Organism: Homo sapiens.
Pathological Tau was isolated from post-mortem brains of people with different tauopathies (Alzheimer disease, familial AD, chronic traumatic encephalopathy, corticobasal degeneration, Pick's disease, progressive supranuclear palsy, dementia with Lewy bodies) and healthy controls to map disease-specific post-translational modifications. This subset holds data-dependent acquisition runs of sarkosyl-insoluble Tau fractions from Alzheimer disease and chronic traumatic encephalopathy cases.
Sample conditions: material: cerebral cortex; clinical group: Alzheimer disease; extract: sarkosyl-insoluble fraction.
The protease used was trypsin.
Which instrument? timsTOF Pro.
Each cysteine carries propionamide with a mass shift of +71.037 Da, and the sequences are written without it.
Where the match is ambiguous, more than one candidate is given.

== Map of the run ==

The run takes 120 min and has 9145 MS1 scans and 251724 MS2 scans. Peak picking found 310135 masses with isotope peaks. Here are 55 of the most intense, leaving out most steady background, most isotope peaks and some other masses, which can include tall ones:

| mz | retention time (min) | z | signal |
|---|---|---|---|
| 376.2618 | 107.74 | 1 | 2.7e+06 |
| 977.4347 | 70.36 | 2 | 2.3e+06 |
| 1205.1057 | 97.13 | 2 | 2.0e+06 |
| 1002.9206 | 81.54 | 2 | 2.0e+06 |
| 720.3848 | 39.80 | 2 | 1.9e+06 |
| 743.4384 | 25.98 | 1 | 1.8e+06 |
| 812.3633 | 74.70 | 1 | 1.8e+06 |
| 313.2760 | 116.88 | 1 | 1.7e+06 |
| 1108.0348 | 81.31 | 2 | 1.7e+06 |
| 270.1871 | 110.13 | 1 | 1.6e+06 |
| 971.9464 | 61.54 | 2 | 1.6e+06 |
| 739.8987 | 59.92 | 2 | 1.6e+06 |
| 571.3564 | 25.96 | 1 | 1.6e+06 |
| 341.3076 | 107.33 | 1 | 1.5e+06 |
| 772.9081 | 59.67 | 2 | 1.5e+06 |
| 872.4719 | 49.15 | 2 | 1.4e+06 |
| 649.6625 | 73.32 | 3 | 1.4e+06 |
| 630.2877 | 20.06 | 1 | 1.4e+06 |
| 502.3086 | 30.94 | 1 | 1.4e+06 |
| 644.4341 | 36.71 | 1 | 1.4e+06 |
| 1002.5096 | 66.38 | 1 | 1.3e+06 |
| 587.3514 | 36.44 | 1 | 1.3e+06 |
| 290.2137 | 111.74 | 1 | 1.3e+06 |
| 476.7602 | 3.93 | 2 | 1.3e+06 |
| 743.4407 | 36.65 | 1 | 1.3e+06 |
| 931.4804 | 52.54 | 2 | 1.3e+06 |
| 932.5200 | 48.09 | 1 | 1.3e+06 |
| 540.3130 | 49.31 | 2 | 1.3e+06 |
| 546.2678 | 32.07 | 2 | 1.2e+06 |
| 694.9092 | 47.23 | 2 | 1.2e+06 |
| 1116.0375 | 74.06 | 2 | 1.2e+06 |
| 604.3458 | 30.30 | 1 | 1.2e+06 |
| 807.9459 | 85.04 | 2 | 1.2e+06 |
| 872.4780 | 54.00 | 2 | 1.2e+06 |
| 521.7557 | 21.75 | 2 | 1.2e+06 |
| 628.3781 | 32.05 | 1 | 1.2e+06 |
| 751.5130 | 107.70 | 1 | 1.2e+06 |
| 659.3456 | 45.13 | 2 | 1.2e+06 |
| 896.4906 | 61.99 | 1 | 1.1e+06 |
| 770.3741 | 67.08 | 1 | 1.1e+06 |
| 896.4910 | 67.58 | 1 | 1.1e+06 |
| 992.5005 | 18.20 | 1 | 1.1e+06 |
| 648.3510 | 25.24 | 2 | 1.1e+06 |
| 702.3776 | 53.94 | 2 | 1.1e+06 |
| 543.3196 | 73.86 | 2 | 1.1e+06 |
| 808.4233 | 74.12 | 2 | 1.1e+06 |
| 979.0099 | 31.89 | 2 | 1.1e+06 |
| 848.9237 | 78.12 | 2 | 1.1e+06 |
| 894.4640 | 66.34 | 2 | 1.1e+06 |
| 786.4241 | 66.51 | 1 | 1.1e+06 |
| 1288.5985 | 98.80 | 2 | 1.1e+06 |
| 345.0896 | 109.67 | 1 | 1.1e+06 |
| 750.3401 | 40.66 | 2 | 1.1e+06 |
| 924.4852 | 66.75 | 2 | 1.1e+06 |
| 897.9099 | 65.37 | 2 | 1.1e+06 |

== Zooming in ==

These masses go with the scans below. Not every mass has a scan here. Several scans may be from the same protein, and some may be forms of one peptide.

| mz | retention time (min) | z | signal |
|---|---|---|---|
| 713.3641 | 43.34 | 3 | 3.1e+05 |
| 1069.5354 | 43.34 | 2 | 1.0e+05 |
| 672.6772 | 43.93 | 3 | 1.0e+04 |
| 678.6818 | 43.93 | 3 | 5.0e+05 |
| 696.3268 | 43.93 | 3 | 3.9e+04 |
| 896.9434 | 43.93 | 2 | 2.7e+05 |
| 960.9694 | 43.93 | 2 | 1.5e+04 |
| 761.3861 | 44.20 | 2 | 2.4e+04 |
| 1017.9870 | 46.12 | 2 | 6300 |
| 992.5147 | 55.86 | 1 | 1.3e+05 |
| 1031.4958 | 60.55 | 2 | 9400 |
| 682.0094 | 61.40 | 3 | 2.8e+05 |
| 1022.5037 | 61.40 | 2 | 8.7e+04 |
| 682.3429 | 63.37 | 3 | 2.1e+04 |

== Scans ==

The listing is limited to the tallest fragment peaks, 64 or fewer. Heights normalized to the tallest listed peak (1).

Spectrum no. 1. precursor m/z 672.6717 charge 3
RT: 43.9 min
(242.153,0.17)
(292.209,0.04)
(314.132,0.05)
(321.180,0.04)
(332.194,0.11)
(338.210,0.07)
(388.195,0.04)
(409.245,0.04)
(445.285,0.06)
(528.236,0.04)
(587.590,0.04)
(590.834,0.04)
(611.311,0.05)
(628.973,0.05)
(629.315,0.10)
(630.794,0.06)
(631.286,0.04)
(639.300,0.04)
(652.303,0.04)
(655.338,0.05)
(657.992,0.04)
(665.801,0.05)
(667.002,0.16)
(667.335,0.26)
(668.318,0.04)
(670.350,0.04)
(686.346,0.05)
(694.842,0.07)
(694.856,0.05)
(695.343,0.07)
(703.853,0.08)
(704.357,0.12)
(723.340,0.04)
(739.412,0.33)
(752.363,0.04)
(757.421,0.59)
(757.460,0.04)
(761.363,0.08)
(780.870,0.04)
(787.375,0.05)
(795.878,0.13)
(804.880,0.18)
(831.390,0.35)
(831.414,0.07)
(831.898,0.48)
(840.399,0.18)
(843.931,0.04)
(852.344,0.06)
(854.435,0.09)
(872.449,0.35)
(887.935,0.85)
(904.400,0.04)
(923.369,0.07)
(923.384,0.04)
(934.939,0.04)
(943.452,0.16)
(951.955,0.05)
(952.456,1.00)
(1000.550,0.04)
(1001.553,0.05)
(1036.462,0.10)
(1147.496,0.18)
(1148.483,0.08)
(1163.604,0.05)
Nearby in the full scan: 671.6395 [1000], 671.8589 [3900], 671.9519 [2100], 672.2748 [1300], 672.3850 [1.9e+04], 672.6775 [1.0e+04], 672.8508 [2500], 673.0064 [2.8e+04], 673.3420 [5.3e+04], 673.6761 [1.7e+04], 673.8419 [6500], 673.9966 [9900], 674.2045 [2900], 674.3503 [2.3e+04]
Top candidate: no reliable match

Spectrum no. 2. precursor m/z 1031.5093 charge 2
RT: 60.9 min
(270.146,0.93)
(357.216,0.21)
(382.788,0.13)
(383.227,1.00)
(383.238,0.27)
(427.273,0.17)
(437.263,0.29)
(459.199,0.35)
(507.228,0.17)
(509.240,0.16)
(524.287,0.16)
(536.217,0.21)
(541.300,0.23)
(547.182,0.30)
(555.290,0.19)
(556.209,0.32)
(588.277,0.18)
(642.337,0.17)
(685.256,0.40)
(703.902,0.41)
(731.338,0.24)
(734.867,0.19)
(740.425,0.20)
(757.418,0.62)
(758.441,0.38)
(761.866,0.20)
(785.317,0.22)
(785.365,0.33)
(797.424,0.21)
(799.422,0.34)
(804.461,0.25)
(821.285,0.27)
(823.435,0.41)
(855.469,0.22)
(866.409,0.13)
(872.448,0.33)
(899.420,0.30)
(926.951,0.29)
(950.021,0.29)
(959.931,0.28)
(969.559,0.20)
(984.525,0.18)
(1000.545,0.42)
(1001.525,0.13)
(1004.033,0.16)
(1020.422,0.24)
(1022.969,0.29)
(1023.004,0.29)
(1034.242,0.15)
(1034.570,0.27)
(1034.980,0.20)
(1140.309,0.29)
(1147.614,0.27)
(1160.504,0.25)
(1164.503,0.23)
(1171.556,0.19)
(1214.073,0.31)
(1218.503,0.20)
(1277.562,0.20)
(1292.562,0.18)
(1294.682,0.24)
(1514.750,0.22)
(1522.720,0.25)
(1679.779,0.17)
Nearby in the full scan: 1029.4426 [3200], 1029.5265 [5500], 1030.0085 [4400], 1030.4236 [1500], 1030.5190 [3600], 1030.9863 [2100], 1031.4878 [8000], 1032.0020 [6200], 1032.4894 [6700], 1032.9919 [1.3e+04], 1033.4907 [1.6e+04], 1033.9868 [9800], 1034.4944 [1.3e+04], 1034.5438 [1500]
Top candidate: (+27.99)-LQIASDENYKDPTNLQGK (prob. 0.40)
Identified fragments:
270.146	b2
383.227	b3
541.300	b5
757.418	y7
785.365	b7
872.448	y8
899.420	b8
1000.545	y9
1023.004	precursor-NH3^2
1679.779	y15

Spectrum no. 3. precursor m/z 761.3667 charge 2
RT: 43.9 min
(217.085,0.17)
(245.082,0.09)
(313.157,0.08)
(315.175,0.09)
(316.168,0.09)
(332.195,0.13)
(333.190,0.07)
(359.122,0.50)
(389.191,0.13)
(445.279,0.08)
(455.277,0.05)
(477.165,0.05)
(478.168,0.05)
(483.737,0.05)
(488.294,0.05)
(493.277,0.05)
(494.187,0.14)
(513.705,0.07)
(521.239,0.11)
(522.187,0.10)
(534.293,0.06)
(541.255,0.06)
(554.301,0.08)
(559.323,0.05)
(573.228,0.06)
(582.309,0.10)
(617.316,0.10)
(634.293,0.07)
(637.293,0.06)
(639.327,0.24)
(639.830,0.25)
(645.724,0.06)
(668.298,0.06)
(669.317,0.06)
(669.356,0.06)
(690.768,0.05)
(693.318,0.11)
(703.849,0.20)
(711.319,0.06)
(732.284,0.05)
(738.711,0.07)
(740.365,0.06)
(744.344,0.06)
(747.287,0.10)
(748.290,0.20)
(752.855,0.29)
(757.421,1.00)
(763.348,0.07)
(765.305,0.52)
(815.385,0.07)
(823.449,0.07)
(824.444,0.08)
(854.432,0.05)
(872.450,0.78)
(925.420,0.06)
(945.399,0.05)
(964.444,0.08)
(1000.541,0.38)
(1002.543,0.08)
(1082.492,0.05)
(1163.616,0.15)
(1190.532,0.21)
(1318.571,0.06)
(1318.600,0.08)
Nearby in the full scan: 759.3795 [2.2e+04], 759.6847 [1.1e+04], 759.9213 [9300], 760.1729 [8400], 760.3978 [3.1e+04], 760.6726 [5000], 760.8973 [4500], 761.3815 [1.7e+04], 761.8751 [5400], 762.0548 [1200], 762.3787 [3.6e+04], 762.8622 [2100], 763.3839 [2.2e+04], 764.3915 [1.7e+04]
Top candidate: DENYKDPTNLQGK (prob. 0.99)
Identified fragments:
217.085	a2
332.195	y3
359.122	b3
445.279	y4
494.187	a4
521.239	int NYKD
522.187	b4
559.323	y5
582.309	y10^2
639.327	y11^2
639.830	y11^2+i
703.849	y12^2
747.287	b6-H2O
748.290	b6-NH3
752.855	precursor-NH3^2
757.421	y7
765.305	b6
854.432	y8-H2O
872.450	y8
945.399	b8-H2O
1000.541	y9
1163.616	y10
1190.532	b10
1318.600	b11

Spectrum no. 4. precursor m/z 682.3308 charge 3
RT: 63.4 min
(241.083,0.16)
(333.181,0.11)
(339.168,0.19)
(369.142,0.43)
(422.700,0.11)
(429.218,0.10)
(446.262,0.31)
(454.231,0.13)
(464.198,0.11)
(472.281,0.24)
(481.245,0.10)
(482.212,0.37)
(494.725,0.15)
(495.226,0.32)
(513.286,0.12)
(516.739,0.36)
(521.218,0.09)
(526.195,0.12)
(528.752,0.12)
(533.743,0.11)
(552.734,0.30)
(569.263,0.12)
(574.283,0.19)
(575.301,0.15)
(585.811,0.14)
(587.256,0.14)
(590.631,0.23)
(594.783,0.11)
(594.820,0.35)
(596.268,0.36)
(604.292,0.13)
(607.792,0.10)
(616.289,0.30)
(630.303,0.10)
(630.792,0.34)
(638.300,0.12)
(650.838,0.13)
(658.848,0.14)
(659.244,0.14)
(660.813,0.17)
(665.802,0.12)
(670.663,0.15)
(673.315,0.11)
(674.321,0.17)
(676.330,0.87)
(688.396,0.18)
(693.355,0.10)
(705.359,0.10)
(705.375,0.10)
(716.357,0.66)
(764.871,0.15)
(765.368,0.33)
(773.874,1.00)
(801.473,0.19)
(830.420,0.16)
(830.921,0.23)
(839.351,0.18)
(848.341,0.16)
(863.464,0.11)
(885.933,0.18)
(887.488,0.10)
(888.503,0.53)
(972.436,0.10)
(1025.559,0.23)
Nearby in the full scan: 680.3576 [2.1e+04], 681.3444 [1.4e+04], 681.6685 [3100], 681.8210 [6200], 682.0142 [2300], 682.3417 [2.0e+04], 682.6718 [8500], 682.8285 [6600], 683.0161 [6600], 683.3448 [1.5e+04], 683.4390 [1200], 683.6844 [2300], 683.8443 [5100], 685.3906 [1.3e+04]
Top candidate: QEQIDN(+0.98)QYHSLLELGEK (prob. 0.95)
Identified fragments:
241.083	b2-NH3
333.181	y3
369.142	b3-NH3
446.262	y4
481.245	b4-H2O
513.286	y9^2
575.301	y5
585.811	y10-H2O^2
594.820	y10^2
596.268	b5-H2O
658.848	y11^2
676.330	precursor-H2O^3
688.396	y6
716.357	y12^2
764.871	y13-H2O^2
765.368	y13-NH3^2
773.874	y13^2
801.473	y7
830.420	y14^2
830.921	y14^2+i
839.351	b7-H2O
885.933	y15-NH3^2
888.503	y8
1025.559	y9

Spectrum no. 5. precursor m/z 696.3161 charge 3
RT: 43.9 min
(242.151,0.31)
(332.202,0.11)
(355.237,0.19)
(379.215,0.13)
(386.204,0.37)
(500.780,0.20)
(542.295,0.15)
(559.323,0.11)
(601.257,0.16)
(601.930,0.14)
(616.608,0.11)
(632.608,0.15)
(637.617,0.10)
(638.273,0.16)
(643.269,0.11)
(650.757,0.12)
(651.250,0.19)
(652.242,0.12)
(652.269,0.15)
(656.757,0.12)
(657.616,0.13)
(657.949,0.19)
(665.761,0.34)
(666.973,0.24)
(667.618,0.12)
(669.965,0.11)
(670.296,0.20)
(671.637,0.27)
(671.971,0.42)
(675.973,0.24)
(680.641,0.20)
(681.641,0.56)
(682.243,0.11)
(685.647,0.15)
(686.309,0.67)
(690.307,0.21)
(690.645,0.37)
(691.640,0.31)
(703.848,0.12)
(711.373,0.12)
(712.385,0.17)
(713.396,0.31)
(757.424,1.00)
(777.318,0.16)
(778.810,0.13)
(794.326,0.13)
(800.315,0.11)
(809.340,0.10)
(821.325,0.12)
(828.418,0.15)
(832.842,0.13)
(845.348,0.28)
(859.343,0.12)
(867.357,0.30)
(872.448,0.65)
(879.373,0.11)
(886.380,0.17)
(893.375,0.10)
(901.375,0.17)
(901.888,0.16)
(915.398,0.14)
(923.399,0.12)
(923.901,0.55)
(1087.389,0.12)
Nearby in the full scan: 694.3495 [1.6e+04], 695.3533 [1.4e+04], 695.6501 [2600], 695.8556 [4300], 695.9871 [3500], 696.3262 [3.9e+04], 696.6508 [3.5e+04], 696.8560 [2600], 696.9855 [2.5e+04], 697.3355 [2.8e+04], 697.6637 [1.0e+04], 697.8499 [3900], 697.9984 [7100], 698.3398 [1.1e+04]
Top candidate: LQIASDENYKDPTNLQGK with an iron(III) ion in place of three protons (+52.911 Da) (unlocalised) (prob. 0.40)
Identified fragments:
242.151	b2
355.237	b3
379.215	y7^2
500.780	y9^2
542.295	y5-NH3
559.323	y5
656.757	b11-H2O^2
665.761	b11^2
690.307	precursor-H2O^3
690.645	precursor-NH3^3
703.848	y12^2
757.424	y7
778.810	y13-H2O^2
872.448	y8
923.399	y16^2
1087.389	b9

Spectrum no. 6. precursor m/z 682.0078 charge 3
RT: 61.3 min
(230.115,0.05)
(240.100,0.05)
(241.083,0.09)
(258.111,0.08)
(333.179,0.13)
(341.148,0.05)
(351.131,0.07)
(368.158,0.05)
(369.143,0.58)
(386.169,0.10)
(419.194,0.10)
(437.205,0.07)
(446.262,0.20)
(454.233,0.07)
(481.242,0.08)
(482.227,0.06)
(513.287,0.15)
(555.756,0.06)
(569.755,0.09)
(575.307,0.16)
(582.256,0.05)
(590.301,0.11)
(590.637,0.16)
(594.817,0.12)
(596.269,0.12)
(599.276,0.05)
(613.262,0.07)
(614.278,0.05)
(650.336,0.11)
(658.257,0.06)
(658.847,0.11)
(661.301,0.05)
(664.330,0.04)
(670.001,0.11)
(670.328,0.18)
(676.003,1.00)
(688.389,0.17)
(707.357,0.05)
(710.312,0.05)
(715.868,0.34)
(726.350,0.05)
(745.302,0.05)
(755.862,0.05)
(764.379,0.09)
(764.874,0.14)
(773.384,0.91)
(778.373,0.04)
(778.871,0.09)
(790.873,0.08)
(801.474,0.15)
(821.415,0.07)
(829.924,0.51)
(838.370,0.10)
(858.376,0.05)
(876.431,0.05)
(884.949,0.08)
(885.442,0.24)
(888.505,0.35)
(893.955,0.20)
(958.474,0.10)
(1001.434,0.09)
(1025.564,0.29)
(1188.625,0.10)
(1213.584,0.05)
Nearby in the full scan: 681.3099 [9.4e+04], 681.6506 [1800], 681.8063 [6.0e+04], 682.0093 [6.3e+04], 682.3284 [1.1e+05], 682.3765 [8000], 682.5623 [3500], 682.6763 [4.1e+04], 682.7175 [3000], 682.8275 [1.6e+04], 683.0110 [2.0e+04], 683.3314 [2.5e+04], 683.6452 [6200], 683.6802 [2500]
Relative to scan 4, this peptide measures about 0.97 Da lighter. Shared peaks include that scan's y5, y6, y7, y8, y9, y9^2, y10^2 and y11^2. Shifted by that mass, divided by the ion's charge: scan 4's y12^2 to 715.868, y13^2 to 773.384, y14^2 to 829.924.
Top candidate: QEQIDNQYHSLLELGEK (prob. 0.99)
Identified fragments:
230.115	a2
240.100	b2-H2O
241.083	b2-NH3
258.111	b2
333.179	y3
368.158	b3-H2O
369.143	b3-NH3
386.169	b3
446.262	y4
481.242	b4-H2O
482.227	b4-NH3
513.287	y9^2
569.755	b9-H2O^2
575.307	y5
594.817	y10^2
596.269	b5-H2O
613.262	b10-H2O^2
614.278	b5
650.336	y11-NH3^2
658.847	y11^2
676.003	precursor-H2O^3
688.389	y6
707.357	y12-NH3^2
710.312	b6-H2O
715.868	y12^2
726.350	b12-H2O^2
764.379	y13-H2O^2
764.874	y13-NH3^2
773.384	y13^2
790.873	b13-H2O^2
801.474	y7
821.415	y14-NH3^2
829.924	y14^2
838.370	b7-H2O
884.949	y15-H2O^2
885.442	y15-NH3^2
888.505	y8
893.955	y15^2
958.474	y16^2
1001.434	b8-H2O
1025.564	y9
1188.625	y10

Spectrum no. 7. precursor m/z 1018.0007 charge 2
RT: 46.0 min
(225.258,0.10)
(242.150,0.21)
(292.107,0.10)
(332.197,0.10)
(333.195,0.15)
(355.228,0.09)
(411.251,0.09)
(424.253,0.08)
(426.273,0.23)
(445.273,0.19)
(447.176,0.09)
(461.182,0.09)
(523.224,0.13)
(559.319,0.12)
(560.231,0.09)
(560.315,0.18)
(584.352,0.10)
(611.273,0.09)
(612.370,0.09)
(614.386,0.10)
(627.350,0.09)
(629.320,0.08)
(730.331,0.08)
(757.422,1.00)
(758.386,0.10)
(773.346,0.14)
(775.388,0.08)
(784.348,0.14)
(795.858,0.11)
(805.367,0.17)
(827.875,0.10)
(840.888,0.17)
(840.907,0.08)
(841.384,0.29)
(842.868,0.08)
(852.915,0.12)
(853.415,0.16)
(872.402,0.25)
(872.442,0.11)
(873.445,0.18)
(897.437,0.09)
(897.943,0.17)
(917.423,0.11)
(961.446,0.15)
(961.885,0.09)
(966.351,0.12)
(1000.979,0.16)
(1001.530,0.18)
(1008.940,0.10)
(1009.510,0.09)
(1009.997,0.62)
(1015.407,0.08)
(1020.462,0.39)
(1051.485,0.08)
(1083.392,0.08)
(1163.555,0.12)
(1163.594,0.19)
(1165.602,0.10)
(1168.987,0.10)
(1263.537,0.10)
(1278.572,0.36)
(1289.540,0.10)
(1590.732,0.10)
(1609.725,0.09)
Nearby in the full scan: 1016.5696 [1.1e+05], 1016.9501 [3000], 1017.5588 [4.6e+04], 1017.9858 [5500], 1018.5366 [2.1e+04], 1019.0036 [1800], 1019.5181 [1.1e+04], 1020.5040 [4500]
Compared with scan 3, the neutral mass is about 513.27 Da heavier. The peaks in common include that scan's y3, y4, y5, y7, y8 and y10. Moved by the same mass: scan 3's b3 to 872.402 (b8 here), b6 to 1278.572 (b11 here).
Top candidate: LQIASDEN(+0.98)YKDPTNLQGK (prob. 0.95)
Identified fragments:
242.150	b2
332.197	y3
355.228	b3
426.273	b4
445.273	y4
559.319	y5
730.331	b13-NH3^2
757.422	y7
795.858	b14^2
805.367	y14^2
840.888	y15^2
841.384	y15^2+i
872.402	b8
872.442	y8
897.437	y16^2
897.943	y16^2+i
961.446	y17^2
1163.555	b10
1163.594	y10
1278.572	b11
1590.732	b14
1609.725	y14

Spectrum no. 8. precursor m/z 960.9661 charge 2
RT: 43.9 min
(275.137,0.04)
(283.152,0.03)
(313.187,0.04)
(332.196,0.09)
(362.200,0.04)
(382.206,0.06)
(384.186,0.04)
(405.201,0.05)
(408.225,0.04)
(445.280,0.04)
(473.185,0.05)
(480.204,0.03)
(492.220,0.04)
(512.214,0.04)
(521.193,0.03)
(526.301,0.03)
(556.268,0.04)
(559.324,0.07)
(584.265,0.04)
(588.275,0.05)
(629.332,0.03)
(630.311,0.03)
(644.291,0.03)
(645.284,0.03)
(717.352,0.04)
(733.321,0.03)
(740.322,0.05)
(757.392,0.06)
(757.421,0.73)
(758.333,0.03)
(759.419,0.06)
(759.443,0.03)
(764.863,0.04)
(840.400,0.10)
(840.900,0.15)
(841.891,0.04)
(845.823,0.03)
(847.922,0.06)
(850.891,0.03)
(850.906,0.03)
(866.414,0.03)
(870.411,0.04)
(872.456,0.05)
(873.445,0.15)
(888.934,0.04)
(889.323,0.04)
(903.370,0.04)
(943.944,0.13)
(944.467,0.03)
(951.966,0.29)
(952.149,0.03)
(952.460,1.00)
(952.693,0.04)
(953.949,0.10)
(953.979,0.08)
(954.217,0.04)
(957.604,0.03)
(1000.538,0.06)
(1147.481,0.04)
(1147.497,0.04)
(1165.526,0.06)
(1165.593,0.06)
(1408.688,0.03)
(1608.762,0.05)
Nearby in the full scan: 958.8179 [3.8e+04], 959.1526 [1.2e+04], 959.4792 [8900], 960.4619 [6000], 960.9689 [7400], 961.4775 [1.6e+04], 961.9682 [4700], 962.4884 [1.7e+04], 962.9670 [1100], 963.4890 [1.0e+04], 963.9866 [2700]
Compared with scan 3, the neutral mass is about 399.20 Da heavier. The peaks in common include that scan's y3, y4, y5, y7, y8 and y9. Shifted by that mass: scan 3's b3 to 758.333 (b7 here).
Top candidate: QIASDENYKDPTNLQGK (prob. 0.99)
Identified fragments:
313.187	b3
332.196	y3
382.206	b4-H2O
445.280	y4
559.324	y5
644.291	b6
740.322	b7-H2O
757.421	y7
758.333	b7
840.400	y15^2
840.900	y15^2+i
850.891	b15-NH3^2
872.456	y8
903.370	b8-H2O
951.966	precursor-H2O^2
952.460	precursor-NH3^2
1000.538	y9
1147.497	b10-NH3
1608.762	y14

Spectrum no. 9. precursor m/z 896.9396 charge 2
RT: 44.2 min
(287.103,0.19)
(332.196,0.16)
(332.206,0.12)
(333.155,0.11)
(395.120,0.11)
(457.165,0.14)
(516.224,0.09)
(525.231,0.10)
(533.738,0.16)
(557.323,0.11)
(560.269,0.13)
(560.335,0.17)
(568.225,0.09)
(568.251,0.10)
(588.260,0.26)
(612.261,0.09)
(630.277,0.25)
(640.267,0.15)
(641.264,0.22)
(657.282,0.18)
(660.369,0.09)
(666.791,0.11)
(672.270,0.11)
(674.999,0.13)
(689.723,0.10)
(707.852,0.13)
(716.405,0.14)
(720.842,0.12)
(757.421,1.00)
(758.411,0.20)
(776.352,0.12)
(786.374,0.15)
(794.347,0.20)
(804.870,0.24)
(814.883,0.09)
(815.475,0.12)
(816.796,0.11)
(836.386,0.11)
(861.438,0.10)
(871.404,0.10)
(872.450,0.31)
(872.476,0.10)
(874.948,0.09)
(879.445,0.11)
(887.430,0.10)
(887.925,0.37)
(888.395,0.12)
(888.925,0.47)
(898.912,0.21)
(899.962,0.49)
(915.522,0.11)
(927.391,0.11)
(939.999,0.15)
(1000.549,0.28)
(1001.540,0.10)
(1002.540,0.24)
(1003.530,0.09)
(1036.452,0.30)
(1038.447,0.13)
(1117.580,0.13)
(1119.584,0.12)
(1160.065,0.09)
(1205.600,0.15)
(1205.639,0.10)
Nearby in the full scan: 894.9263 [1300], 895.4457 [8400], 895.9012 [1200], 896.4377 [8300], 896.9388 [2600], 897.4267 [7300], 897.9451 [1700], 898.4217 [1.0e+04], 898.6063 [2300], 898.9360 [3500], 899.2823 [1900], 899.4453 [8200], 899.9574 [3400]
Compared with scan 8, this peptide measures about 128.05 Da lighter. Recurring here: that scan's y3, y7, y8 and y9. Shifted by that mass: that scan's b7 to 630.277 (b6 here).
Top candidate: IASDENYKDPTNLQGK (prob. 0.99)
Identified fragments:
332.196	y3
516.224	b5
612.261	b6-H2O
630.277	b6
660.369	y6
757.421	y7
786.374	b14-H2O^2
804.870	y14^2
814.883	b15-H2O^2
872.450	y8
887.925	precursor-H2O^2
1000.549	y9
1036.452	b9

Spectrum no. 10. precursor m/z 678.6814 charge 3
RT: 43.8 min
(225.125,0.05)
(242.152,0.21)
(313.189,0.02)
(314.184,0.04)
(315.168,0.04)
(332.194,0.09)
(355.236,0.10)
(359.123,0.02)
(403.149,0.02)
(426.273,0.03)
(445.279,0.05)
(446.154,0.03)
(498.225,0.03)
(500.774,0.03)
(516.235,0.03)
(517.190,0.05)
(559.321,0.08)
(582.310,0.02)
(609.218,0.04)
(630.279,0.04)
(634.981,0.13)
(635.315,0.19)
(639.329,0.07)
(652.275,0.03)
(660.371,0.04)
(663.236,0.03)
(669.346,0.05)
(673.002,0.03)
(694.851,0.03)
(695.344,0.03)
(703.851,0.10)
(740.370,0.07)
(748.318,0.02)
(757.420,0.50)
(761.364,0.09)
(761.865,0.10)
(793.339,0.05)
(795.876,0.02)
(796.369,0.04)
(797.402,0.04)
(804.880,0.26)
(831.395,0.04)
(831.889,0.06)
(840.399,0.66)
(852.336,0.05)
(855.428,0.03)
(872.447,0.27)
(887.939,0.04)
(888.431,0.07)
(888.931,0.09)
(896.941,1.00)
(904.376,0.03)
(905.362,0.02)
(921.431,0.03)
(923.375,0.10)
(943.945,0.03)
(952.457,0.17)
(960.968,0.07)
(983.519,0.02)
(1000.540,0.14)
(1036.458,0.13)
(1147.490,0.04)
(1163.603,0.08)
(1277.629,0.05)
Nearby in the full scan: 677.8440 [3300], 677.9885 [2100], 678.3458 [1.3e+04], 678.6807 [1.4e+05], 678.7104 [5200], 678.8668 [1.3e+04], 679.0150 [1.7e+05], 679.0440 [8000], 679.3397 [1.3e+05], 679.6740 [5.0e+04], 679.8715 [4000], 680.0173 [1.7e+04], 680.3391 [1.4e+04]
Compared with scan 7, this peptide measures about 0.96 Da lighter. Shared peaks include that scan's b3, b4, y3, y4, y5, y7, y8 and y10. Moved by the same mass, divided by the ion's charge: that scan's y14^2 to 804.880, y15^2 to 840.399, y16^2 to 896.941, y17^2 to 960.968.
Top candidate: LQIASDENYKDPTNLQGK (prob. 0.99)
Identified fragments:
225.125	b2-NH3
242.152	b2
313.189	int QIA
314.184	y3-H2O
315.168	y3-NH3
332.194	y3
355.236	b3
359.123	int DEN
403.149	int ASDE
426.273	b4
445.279	y4
446.154	int SDEN
500.774	y9^2
559.321	y5
582.310	y10^2
639.329	y11^2
660.371	y6
673.002	precursor-NH3^3
694.851	y12-H2O^2
695.344	y12-NH3^2
703.851	y12^2
757.420	y7
761.364	y13^2
761.865	y13^2+i
795.876	y14-H2O^2
796.369	y14-NH3^2
804.880	y14^2
831.395	y15-H2O^2
831.889	y15-NH3^2
840.399	y15^2
855.428	y8-NH3
872.447	y8
887.939	y16-H2O^2
888.431	y16-NH3^2
888.931	y16-NH3^2+i
896.941	y16^2
952.457	y17-NH3^2
960.968	y17^2
983.519	y9-NH3
1000.540	y9
1163.603	y10

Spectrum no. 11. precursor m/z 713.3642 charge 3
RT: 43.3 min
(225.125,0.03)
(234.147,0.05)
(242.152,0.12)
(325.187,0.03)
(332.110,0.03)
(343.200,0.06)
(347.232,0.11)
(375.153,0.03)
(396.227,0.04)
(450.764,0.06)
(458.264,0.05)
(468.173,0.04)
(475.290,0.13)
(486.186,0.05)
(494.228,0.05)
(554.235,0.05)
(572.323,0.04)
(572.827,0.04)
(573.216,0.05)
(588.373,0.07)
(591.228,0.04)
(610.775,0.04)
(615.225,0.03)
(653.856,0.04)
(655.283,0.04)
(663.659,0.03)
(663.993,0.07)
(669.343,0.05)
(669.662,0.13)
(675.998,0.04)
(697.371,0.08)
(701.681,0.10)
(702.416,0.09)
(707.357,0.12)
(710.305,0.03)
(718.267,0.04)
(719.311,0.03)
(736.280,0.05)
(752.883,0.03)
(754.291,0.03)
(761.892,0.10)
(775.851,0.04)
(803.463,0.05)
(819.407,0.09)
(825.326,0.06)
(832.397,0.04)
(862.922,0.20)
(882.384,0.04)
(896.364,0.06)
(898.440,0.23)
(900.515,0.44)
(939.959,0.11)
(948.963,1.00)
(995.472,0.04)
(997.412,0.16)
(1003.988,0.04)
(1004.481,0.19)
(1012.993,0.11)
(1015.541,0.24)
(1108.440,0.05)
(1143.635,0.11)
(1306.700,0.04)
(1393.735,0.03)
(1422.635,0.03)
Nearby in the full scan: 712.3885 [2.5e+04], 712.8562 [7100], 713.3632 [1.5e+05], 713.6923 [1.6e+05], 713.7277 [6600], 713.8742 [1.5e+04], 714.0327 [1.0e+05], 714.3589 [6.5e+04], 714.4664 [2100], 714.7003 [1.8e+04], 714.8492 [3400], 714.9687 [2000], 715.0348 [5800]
Top candidate: LQTASDESYKDPTNIQLSK (prob. 0.99)
Identified fragments:
225.125	b2-NH3
234.147	y2
242.152	b2
325.187	b3-H2O
332.110	int SDE
343.200	b3
347.232	y3
375.153	int TASD
396.227	b4-H2O
450.764	y8^2
458.264	y4-NH3
475.290	y4
494.228	int SYKD
572.323	y10^2
572.827	y10^2+i
588.373	y5
610.775	b11-H2O^2
653.856	y11^2
697.371	y12^2
702.416	y6
707.357	precursor-H2O^3
752.883	y13-H2O^2
761.892	y13^2
775.851	b14^2
803.463	y7
819.407	y14^2
832.397	b15^2
862.922	y15^2
898.440	y16^2
900.515	y8
939.959	y17-H2O^2
948.963	y17^2
1003.988	y18-H2O^2
1004.481	y18-NH3^2
1012.993	y18^2
1015.541	y9
1143.635	y10
1306.700	y11
1393.735	y12

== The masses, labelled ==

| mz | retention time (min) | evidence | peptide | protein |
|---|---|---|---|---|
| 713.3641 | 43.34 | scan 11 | LQTASDESYKDPTNIQLSK | a variant or close relative of SPTAN1 |
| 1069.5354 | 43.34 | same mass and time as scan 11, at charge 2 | LQTASDESYKDPTNIQLSK | a variant or close relative of SPTAN1 |
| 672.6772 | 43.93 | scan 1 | unknown | - |
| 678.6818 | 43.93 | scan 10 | LQIASDENYKDPTNLQGK | SPTAN1 |
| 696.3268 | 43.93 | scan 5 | LQIASDENYKDPTNLQGK with an iron(III) ion in place of three protons (+52.911 Da); the site is not settled (only a guess) | SPTAN1, if the peptide is right |
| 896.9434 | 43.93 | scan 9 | IASDENYKDPTNLQGK | SPTAN1 |
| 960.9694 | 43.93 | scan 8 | QIASDENYKDPTNLQGK | SPTAN1 |
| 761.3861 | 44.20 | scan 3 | DENYKDPTNLQGK | SPTAN1 |
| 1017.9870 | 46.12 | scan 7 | LQIASDEN(+0.98)YKDPTNLQGK | SPTAN1 |
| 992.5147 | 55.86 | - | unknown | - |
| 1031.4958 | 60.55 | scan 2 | (+27.99)-LQIASDENYKDPTNLQGK (only a guess) | SPTAN1, if the peptide is right |
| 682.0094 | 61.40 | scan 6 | QEQIDNQYHSLLELGEK | a variant or close relative of SPTAN1 |
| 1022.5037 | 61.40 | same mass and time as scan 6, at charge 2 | QEQIDNQYHSLLELGEK | a variant or close relative of SPTAN1 |
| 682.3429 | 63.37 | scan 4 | QEQIDN(+0.98)QYHSLLELGEK | a variant or close relative of SPTAN1 |

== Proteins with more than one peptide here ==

- Scans 3, 4, 6, 7, 8, 9, 10 and 11: 6 peptides of Spectrin alpha chain, non-erythrocytic 1 (SPTAN1, Q13813) or of its close relatives. Scans 2 and 5 may belong here too.